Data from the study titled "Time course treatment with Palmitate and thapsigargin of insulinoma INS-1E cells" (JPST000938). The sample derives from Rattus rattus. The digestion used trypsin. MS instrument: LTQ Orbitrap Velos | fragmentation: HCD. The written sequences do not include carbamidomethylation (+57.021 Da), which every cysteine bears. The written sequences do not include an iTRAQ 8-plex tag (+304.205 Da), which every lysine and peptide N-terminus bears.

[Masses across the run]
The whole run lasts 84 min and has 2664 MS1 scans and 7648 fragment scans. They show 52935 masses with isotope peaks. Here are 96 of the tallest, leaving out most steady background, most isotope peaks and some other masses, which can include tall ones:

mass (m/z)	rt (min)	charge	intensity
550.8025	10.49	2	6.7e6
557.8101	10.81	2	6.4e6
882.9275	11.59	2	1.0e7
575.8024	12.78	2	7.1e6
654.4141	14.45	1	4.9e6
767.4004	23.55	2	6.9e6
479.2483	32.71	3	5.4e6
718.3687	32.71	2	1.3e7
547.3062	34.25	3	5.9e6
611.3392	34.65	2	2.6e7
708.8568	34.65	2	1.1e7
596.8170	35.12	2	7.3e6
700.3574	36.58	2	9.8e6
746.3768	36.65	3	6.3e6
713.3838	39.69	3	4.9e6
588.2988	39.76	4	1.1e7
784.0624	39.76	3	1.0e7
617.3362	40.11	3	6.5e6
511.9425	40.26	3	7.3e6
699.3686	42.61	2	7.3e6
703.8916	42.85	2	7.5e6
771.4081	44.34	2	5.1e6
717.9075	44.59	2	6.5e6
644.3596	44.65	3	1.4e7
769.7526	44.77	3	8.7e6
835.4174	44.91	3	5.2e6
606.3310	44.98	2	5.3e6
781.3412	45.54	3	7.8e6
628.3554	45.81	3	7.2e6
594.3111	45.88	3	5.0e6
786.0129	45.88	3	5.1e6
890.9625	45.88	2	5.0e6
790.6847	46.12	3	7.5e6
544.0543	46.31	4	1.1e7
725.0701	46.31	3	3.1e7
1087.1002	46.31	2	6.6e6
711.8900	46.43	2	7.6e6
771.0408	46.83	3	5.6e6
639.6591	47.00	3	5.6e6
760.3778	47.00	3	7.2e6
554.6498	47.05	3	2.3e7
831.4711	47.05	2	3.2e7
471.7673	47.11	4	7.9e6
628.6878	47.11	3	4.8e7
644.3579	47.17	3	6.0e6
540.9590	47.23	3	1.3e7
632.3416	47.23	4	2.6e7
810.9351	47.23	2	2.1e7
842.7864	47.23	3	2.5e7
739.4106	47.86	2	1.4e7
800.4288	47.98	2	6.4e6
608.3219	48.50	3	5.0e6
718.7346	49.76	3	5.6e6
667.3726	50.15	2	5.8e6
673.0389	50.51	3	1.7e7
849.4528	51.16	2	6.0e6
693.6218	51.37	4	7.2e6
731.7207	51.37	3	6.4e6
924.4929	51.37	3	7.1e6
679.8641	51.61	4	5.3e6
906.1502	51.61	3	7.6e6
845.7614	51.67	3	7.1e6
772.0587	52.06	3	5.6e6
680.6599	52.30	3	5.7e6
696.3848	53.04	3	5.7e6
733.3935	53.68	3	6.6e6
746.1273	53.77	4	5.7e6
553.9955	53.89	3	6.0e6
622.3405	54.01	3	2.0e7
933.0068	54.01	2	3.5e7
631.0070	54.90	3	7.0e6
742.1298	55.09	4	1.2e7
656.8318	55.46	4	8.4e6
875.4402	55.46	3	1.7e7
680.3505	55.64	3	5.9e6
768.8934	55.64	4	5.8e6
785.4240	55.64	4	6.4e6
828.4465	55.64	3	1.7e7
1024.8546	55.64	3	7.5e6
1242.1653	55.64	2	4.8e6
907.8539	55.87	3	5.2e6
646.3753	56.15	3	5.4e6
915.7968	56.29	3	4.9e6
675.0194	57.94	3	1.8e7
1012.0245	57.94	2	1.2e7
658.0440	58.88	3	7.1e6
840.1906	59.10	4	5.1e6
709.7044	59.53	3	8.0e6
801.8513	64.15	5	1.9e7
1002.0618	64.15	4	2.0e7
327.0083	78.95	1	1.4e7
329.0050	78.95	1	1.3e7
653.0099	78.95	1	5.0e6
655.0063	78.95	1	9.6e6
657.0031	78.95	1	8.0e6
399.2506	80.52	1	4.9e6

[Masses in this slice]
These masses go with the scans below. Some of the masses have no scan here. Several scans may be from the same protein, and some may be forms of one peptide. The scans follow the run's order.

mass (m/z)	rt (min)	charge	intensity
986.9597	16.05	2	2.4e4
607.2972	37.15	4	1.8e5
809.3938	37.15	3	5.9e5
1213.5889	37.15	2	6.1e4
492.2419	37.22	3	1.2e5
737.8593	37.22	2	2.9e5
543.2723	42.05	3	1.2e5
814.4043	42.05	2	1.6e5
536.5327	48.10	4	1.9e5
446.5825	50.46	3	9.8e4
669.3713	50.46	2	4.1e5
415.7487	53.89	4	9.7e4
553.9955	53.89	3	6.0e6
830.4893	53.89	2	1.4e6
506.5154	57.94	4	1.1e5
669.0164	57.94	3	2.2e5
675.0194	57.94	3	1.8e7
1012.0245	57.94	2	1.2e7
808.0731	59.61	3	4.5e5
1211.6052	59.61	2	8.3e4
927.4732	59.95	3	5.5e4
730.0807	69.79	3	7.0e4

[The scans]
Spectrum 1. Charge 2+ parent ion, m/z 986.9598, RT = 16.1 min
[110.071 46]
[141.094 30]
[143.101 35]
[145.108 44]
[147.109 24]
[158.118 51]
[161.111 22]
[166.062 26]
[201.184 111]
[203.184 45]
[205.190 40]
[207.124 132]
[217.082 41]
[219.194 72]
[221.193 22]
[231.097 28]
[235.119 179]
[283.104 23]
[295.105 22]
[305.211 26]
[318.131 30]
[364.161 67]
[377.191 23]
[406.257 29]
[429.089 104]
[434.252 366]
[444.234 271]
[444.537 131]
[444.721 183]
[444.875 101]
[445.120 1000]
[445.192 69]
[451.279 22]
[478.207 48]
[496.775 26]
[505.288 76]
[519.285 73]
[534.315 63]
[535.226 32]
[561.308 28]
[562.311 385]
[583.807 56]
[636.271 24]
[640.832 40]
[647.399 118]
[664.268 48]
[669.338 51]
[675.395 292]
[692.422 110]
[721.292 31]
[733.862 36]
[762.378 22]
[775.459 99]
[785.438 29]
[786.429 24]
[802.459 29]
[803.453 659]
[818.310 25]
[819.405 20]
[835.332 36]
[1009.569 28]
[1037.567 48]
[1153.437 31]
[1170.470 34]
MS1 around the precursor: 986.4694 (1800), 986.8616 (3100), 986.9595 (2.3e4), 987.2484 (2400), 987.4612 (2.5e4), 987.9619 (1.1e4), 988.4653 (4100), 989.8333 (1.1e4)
Top hit: EQLQPHENGEGNSET [99%]
From: Integrin subunit alpha V (Itgav, F1LZX9, Rattus norvegicus)
Matched peaks: 110.071 = H immonium; 207.124 = PH-CO internal; 217.082 = SE internal; 231.097 = y2-H2O; 235.119 = PH internal; 305.211 = tag ion; 318.131 = y3-H2O; 364.161 = PHE internal; 406.257 = a1; 434.252 = b1; 478.207 = PHEN internal; 534.315 = a2; 535.226 = PHENG internal; 562.311 = b2; 583.807 = b7(2+); 640.832 = b8(2+); 647.399 = a3; 664.268 = PHENGE internal; 669.338 = b9(2+); 675.395 = b3; 733.862 = b10(2+); 762.378 = b11(2+); 775.459 = a4; 785.438 = b4-H2O; 786.429 = b4-NH3; 803.453 = b4; 819.405 = b12(2+); 1009.569 = a6; 1037.567 = b6; 1153.437 = y11-NH3; 1170.470 = y11

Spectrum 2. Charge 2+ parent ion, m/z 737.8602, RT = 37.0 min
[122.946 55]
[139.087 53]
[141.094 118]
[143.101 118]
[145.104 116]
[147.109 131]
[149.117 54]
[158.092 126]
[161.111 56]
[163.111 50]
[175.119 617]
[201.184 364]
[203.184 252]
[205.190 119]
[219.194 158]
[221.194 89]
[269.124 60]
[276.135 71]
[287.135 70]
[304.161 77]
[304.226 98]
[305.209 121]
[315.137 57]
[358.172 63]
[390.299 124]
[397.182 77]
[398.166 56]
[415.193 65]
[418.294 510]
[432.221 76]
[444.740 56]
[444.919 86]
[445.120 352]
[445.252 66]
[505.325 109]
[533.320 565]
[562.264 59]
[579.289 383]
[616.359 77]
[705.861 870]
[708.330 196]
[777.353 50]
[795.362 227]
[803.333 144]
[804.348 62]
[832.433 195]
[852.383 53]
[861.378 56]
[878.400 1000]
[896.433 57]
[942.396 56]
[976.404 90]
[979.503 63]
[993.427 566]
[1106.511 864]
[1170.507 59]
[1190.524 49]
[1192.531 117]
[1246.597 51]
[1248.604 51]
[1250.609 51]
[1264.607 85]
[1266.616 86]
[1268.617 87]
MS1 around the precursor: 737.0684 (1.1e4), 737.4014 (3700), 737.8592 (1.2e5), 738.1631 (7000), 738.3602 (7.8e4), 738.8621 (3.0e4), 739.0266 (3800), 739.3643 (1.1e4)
Top hit: LDM(+15.99)SEFQER [99%]
From: Mitochondrial disaggregase (Clpb, Q9WTT2, Rattus norvegicus)
Matched peaks: 158.092 = y1-NH3; 175.119 = y1; 287.135 = y2-NH3; 304.161 = y2; 305.209 = tag ion; 390.299 = a1; 415.193 = y3-NH3; 418.294 = b1; 432.221 = y3; 505.325 = a2; 533.320 = b2; 562.264 = y4-NH3; 579.289 = y4; 616.359 = b3-CH4SO; 705.861 = precursor-CH4SO(2+); 708.330 = y5; 777.353 = y6-H2O; 795.362 = y6; 832.433 = b5-CH4SO; 878.400 = y7-CH4SO; 896.433 = b5; 942.396 = y7; 979.503 = b6-CH4SO; 993.427 = y8-CH4SO

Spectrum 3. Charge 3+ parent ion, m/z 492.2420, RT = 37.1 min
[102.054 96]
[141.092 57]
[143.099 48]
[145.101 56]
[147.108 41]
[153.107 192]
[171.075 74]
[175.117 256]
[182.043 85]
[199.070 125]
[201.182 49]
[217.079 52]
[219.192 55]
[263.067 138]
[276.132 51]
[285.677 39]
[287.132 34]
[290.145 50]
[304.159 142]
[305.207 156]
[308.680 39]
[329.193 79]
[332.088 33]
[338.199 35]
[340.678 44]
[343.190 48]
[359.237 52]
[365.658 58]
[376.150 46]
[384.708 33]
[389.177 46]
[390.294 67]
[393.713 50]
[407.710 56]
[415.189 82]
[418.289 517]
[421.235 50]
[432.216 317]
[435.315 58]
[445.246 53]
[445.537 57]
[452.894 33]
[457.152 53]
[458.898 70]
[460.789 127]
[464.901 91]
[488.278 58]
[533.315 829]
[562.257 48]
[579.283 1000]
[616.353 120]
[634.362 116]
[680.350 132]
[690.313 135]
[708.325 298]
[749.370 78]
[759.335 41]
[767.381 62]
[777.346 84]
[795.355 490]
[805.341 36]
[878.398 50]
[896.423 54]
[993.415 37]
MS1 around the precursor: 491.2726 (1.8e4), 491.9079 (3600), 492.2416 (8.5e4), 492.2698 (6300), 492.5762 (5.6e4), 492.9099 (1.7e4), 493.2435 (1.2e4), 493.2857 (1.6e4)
The same neutral mass as scan 2, in a different charge state and at about the same time. The peaks in common include scan 2's b2, b5, y1, y2, y3, y4, y5 and y6.
Top hit: LDM(+15.99)SEFQER [99%]
From: Mitochondrial disaggregase (Clpb, Q9WTT2, Rattus norvegicus)
Matched peaks: 102.054 = E immonium; 175.117 = y1; 199.070 = SE-H2O internal; 217.079 = SE internal; 263.067 = DM(+15.99) internal; 276.132 = FQ internal; 287.132 = y2-NH3; 290.145 = y4(2+); 304.159 = y2; 305.207 = tag ion; 389.177 = y6-H2O(2+); 390.294 = a1; 415.189 = y3-NH3; 418.289 = b1; 432.216 = y3; 533.315 = b2; 562.257 = y4-NH3; 579.283 = y4; 616.353 = b3-CH4SO; 680.350 = b3; 690.313 = y5-H2O; 708.325 = y5; 749.370 = b4-H2O; 767.381 = b4; 777.346 = y6-H2O; 795.355 = y6; 878.398 = y7-CH4SO; 896.423 = b5; 993.415 = y8-CH4SO

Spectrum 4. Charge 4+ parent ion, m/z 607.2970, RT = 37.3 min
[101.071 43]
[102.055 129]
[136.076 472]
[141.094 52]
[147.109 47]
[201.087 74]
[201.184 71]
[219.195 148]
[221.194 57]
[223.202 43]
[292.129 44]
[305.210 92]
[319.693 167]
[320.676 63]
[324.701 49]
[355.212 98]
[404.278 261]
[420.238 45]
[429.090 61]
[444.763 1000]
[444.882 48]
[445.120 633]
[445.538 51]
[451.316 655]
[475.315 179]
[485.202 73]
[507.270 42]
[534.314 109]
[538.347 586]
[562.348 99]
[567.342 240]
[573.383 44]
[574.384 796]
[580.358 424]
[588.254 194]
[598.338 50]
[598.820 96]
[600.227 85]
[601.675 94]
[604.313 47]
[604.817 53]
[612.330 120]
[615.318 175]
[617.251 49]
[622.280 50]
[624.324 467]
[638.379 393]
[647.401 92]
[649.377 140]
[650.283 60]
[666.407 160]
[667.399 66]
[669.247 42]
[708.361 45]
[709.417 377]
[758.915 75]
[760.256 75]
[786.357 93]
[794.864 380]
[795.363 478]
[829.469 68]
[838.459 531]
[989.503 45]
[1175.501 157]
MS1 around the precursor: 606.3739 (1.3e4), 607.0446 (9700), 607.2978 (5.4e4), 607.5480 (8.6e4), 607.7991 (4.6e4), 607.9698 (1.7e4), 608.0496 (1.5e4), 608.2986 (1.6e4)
Top hit: VYAAEPSNADDCYQSK [99%]
From: Serine racemase (Srr, Q76EQ0, Rattus norvegicus)
Matched peaks: 101.071 = Q immonium; 102.055 = E immonium; 136.076 = Y immonium; 305.210 = tag ion; 324.701 = y3-H2O(2+); 404.278 = b1; 451.316 = y1; 485.202 = PSNAD internal; 538.347 = y2; 567.342 = b2; 600.227 = PSNADD internal; 638.379 = b3; 649.377 = y3-NH3; 666.407 = y3; 709.417 = b4; 786.357 = y11-NH3(2+); 794.864 = y11(2+); 795.363 = y11(2+) M+1; 829.469 = y4; 838.459 = b5; 989.503 = y5

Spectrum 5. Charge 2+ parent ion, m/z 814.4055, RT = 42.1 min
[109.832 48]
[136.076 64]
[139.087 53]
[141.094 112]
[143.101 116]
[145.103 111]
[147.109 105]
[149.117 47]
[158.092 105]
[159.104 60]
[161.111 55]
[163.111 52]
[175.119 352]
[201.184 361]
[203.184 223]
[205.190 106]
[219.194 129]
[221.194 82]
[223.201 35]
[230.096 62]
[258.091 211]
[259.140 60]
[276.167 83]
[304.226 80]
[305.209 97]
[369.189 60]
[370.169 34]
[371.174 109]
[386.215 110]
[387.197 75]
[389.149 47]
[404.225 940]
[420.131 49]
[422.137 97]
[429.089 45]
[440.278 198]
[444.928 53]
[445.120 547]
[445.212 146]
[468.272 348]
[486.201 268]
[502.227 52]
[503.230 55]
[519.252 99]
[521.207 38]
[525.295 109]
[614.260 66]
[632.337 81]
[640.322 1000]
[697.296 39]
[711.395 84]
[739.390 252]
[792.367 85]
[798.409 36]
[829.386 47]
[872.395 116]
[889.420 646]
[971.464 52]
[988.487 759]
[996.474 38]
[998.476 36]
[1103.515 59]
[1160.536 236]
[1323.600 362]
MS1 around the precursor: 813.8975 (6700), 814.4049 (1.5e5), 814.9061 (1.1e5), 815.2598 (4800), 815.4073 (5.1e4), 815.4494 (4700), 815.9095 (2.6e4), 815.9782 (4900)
Top hit: YGDVPCLDQTR [99%]
From: Tyrosine-protein phosphatase non-receptor type 9 (Ptpn9, Q641Z2, Rattus norvegicus)
Matched peaks: 136.076 = Y immonium; 158.092 = y1-NH3; 175.119 = y1; 230.096 = PC-CO internal; 258.091 = PC internal; 259.140 = y2-NH3; 276.167 = y2; 305.209 = tag ion; 371.174 = PCL internal; 386.215 = y3-H2O; 387.197 = y3-NH3; 389.149 = CLD internal; 404.225 = y3; 440.278 = a1; 445.212 = y7(2+); 468.272 = b1; 486.201 = PCLD internal; 502.227 = y4-NH3; 519.252 = y4; 525.295 = b2; 614.260 = PCLDQ internal; 632.337 = y5; 640.322 = b3; 711.395 = a4; 739.390 = b4; 792.367 = y6; 872.395 = y7-NH3; 889.420 = y7; 971.464 = y8-NH3; 988.487 = y8; 996.474 = b6; 1103.515 = y9; 1160.536 = y10

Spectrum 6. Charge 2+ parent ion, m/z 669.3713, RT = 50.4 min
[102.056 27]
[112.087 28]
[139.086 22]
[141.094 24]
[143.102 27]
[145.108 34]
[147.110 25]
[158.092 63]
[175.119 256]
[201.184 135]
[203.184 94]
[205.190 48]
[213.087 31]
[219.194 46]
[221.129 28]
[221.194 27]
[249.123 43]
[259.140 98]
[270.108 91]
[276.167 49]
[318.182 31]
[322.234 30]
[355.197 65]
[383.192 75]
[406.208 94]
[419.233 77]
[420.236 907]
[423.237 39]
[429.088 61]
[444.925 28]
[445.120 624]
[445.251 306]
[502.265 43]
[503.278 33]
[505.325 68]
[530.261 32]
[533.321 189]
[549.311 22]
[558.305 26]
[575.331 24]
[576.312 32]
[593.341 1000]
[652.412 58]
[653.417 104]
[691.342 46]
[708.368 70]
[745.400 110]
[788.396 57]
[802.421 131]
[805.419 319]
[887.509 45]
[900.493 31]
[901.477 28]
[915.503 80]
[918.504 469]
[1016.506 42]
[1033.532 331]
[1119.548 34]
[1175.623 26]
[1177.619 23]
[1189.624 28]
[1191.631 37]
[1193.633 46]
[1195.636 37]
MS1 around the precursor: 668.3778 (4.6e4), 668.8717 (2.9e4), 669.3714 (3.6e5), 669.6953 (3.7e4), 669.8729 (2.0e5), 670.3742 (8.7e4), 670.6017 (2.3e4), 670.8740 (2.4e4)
Top hit: DLPDGLFTR [99%]
From: Arf-GAP with Rho-GAP domain, ANK repeat and PH domain-containing protein 1 (Arap1, A0A8I6AQA1, Rattus norvegicus)
Matched peaks: 112.087 = R-NH3 immonium; 158.092 = y1-NH3; 175.119 = y1; 213.087 = PD internal; 221.129 = FT-CO internal; 249.123 = FT internal; 259.140 = y2-NH3; 270.108 = PDG internal; 276.167 = y2; 318.182 = GLF internal; 383.192 = LPDG internal; 406.208 = y3-NH3; 419.233 = GLFT internal; 420.236 = b1; 423.237 = y3; 505.325 = a2; 530.261 = PDGLF internal; 533.321 = b2; 575.331 = y5-H2O; 576.312 = y5-NH3; 593.341 = y5; 691.342 = y6-NH3; 708.368 = y6; 745.400 = b4; 788.396 = y7-NH3; 802.421 = b5; 805.419 = y7; 887.509 = a6; 900.493 = y8-H2O; 901.477 = y8-NH3; 915.503 = b6; 918.504 = y8

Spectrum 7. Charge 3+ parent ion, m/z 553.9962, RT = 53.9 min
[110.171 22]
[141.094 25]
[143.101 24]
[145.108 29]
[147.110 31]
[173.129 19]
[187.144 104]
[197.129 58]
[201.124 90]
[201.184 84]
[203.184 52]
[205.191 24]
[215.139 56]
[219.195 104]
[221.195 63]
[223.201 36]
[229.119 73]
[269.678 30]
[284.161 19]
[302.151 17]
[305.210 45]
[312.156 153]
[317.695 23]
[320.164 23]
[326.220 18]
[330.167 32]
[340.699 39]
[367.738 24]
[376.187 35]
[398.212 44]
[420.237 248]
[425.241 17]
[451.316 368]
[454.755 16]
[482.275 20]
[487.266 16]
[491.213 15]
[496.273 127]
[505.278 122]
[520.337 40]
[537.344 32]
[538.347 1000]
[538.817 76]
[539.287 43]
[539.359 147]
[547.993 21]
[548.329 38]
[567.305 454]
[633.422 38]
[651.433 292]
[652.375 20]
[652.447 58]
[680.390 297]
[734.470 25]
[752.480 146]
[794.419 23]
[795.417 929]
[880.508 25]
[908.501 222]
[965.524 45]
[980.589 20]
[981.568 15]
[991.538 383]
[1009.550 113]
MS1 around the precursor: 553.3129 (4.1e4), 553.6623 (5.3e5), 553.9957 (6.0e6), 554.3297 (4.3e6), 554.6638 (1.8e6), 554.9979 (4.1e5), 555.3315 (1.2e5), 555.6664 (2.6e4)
Top hit: DFIDLTLSK [99%]
From: GTP-binding protein 4 (Gtpbp4, Q99P77, Rattus norvegicus)
Matched peaks: 173.129 = LS-CO internal; 187.144 = LT-CO internal; 197.129 = LT-H2O internal; 201.124 = LS internal; 215.139 = LT internal; 229.119 = ID internal; 269.678 = y2(2+); 305.210 = tag ion; 312.156 = DLT-H2O internal; 326.220 = y3(2+); 330.167 = DLT internal; 367.738 = y4-H2O(2+); 376.187 = FID internal; 420.237 = b1; 451.316 = y1; 520.337 = y2-H2O; 538.347 = y2; 539.359 = y2 M+1; 547.993 = precursor-H2O(3+); 548.329 = precursor-H2O(3+) M+1; 567.305 = b2; 633.422 = y3-H2O; 651.433 = y3; 680.390 = b3; 734.470 = y4-H2O; 752.480 = y4; 795.417 = b4; 880.508 = a5; 908.501 = b5; 980.589 = y6; 991.538 = b6-H2O; 1009.550 = b6

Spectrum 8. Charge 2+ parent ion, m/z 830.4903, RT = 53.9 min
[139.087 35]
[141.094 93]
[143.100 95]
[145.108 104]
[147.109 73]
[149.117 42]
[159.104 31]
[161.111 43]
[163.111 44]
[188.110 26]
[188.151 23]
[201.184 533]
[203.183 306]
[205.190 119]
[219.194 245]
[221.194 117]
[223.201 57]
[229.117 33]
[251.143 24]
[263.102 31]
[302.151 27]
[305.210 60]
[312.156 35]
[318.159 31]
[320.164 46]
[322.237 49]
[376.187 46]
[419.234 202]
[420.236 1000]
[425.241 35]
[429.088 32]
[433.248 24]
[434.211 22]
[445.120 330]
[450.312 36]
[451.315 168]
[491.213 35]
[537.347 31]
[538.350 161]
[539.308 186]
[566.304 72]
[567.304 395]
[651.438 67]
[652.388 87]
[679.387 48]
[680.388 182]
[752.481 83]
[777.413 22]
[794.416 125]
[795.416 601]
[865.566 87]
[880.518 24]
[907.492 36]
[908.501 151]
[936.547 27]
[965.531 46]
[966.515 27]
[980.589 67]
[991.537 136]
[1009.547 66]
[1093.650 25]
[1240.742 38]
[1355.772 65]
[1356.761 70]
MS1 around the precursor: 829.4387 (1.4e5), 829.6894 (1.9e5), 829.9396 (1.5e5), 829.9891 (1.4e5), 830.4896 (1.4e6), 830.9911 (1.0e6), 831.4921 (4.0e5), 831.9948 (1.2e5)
Same neutral mass as scan 7, at another charge and at about the same time. Recurring here: scan 7's b4, b5, b6, y1, y2, y3, y4 and y6.
Top hit: DFIDLTLSK [99%]
From: GTP-binding protein 4 (Gtpbp4, Q99P77, Rattus norvegicus)
Matched peaks: 229.117 = ID internal; 305.210 = tag ion; 376.187 = FID internal; 420.236 = b1; 451.315 = y1; 538.350 = y2; 539.308 = a2; 567.304 = b2; 651.438 = y3; 652.388 = a3; 680.388 = b3; 752.481 = y4; 777.413 = b4-H2O; 795.416 = b4; 865.566 = y5; 880.518 = a5; 908.501 = b5; 980.589 = y6; 991.537 = b6-H2O; 1009.547 = b6; 1240.742 = y8

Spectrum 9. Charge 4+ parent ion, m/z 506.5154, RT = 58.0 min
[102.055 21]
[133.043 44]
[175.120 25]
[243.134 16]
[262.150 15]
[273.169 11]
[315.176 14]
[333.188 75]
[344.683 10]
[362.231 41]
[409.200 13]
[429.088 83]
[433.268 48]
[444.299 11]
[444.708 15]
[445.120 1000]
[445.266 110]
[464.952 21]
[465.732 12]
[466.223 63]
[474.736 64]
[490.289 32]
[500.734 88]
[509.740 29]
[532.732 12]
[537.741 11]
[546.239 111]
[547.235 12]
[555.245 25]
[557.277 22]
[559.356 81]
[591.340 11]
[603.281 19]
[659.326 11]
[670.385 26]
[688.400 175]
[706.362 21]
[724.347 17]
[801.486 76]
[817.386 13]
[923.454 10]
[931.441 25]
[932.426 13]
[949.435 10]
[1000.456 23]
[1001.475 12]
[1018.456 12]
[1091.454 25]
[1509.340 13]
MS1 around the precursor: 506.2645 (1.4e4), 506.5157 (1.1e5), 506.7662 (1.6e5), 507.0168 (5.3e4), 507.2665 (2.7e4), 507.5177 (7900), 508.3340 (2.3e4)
Top hit: GAGTDENCLIEILASR [99%]
From: Annexin A10 (Anxa10, A0ABK0L9T9, Rattus norvegicus)
Matched peaks: 102.055 = E immonium; 133.043 = C(cam) immonium; 175.120 = y1; 262.150 = y2; 315.176 = y3-H2O; 333.188 = y3; 362.231 = b1; 433.268 = b2; 490.289 = b3; 559.356 = y5; 591.340 = b4; 659.326 = y11(2+); 670.385 = y6-H2O; 688.400 = y6; 706.362 = b5; 801.486 = y7; 817.386 = b6-H2O; 931.441 = b7-H2O; 932.426 = b7-NH3; 949.435 = b7; 1091.454 = b8-H2O

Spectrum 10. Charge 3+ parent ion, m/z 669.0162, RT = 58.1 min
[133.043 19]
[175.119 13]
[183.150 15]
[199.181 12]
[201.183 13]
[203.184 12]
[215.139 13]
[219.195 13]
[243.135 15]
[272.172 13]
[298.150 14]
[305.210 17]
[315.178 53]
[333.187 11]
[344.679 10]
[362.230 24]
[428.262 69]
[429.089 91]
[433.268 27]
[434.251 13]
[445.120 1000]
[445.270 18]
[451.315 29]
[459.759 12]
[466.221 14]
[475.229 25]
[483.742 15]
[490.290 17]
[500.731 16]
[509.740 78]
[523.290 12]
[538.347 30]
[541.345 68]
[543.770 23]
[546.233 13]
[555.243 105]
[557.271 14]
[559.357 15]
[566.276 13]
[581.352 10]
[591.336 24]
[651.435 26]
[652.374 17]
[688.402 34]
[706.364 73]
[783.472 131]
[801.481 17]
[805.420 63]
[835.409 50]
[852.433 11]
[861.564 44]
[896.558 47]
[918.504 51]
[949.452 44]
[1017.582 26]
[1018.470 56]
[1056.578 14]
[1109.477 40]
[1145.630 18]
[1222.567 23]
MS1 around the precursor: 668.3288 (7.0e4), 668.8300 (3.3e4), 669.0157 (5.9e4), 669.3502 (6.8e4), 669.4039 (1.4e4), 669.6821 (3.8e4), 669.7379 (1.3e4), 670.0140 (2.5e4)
Top hit: unidentified

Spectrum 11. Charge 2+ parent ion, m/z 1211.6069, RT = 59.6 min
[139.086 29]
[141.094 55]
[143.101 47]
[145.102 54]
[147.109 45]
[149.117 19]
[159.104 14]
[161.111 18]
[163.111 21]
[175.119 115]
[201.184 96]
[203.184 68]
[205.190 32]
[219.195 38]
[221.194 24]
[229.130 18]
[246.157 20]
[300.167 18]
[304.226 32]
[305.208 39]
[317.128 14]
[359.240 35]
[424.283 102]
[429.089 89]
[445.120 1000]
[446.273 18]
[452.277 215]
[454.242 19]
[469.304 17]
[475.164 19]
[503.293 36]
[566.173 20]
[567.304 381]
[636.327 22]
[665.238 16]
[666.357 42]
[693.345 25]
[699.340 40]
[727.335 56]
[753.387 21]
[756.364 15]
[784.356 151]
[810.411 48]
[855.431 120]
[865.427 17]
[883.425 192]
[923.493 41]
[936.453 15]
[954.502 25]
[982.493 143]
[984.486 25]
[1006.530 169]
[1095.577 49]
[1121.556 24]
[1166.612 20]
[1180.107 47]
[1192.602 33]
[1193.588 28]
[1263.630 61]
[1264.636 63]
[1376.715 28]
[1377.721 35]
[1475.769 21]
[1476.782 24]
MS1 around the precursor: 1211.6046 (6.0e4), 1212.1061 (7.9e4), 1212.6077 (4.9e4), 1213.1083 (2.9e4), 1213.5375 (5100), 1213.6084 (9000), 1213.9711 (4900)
Top hit: FDCGVVIAADM(+15.99)LGSYGSLAR [99%]
From: Proteasome subunit beta type-4 (Psmb4, G3V8U9, Rattus norvegicus)
Matched peaks: 175.119 = y1; 229.130 = y2-NH3; 246.157 = y2; 305.208 = tag ion; 317.128 = CGV internal; 359.240 = y3; 424.283 = a1; 446.273 = y4; 452.277 = b1; 503.293 = y5; 567.304 = b2; 666.357 = y6; 699.340 = a3; 727.335 = b3; 753.387 = y7; 756.364 = a4; 784.356 = b4; 810.411 = y8; 855.431 = a5; 865.427 = b5-H2O; 883.425 = b5; 923.493 = y9; 954.502 = a6; 982.493 = b6; 1006.530 = y10-CH4SO; 1095.577 = b7; 1121.556 = y11-CH4SO; 1166.612 = b8; 1192.602 = y12-CH4SO; 1193.588 = y12-CH4SO M+1; 1263.630 = y13-CH4SO; 1264.636 = y13-CH4SO M+1; 1376.715 = y14-CH4SO; 1377.721 = y14-CH4SO M+1; 1475.769 = y15-CH4SO; 1476.782 = y15-CH4SO M+1

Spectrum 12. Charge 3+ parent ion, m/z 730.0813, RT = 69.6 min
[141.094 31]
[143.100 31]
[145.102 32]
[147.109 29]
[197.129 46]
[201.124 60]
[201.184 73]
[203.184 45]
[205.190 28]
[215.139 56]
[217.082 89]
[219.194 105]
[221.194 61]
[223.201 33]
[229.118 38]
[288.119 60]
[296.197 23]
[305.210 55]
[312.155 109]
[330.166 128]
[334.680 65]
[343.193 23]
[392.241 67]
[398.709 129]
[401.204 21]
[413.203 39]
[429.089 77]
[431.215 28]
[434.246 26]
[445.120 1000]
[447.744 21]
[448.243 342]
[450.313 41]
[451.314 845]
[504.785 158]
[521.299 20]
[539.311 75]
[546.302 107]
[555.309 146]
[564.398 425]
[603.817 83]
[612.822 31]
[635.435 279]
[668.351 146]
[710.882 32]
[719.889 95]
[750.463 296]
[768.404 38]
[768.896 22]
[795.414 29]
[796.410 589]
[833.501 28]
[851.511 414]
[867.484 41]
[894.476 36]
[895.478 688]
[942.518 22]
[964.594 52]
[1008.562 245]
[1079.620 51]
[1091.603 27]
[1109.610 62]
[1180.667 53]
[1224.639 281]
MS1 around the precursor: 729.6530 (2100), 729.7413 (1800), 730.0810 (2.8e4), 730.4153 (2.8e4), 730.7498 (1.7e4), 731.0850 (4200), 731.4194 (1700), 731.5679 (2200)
Top hit: SFEQVLTDITDAIK [99%]
From: Serine/threonine-protein kinase DCLK1 (Dclk1, A0A8I5ZWQ8, Rattus norvegicus)
Matched peaks: 197.129 = LT-H2O internal; 201.124 = DI-CO internal; 215.139 = LT internal; 217.082 = TD internal; 229.118 = DI internal; 288.119 = TDA internal; 305.210 = tag ion; 312.155 = LTD-H2O internal; 330.166 = LTD internal; 392.241 = b1; 401.204 = ITDA internal; 431.215 = TDIT internal; 451.314 = y1; 521.299 = b2-H2O; 539.311 = b2; 564.398 = y2; 635.435 = y3; 668.351 = b3; 750.463 = y4; 796.410 = b4; 833.501 = y5-H2O; 851.511 = y5; 867.484 = a5; 895.478 = b5; 964.594 = y6; 1008.562 = b6; 1079.620 = y7; 1091.603 = b7-H2O; 1109.610 = b7; 1180.667 = y8; 1224.639 = b8

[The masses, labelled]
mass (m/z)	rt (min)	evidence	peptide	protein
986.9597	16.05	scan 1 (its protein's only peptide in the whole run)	EQLQPHENGEGNSET	Itgav (rests on one peptide)
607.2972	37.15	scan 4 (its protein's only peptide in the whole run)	VYAAEPSNADDCYQSK	Srr (rests on one peptide)
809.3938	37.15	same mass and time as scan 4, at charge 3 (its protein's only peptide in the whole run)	VYAAEPSNADDCYQSK	Srr (rests on one peptide)
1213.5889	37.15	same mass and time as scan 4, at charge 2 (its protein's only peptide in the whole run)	VYAAEPSNADDCYQSK	Srr (rests on one peptide)
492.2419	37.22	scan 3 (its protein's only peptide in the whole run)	LDM(+15.99)SEFQER	Clpb (rests on one peptide)
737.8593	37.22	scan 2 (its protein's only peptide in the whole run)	LDM(+15.99)SEFQER	Clpb (rests on one peptide)
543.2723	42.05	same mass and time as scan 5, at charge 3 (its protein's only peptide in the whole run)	YGDVPCLDQTR	Ptpn9 (rests on one peptide)
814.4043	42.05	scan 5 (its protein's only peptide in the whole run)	YGDVPCLDQTR	Ptpn9 (rests on one peptide)
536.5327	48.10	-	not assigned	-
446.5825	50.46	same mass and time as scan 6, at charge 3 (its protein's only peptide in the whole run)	DLPDGLFTR	Arap1 (rests on one peptide)
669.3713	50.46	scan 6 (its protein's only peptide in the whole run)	DLPDGLFTR	Arap1 (rests on one peptide)
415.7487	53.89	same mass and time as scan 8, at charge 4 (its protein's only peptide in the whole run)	DFIDLTLSK	Gtpbp4 (rests on one peptide)
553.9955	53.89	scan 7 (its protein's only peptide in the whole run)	DFIDLTLSK	Gtpbp4 (rests on one peptide)
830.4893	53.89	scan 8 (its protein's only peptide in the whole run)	DFIDLTLSK	Gtpbp4 (rests on one peptide)
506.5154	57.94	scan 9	GAGTDENCLIEILASR	Anxa10
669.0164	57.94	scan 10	not assigned	-
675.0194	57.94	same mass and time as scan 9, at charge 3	GAGTDENCLIEILASR	Anxa10
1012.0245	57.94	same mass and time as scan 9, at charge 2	GAGTDENCLIEILASR	Anxa10
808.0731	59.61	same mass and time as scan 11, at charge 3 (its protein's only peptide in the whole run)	FDCGVVIAADM(+15.99)LGSYGSLAR	Psmb4 (rests on one peptide)
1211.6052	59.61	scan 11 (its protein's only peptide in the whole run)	FDCGVVIAADM(+15.99)LGSYGSLAR	Psmb4 (rests on one peptide)
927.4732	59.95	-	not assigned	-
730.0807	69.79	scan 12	SFEQVLTDITDAIK	Dclk1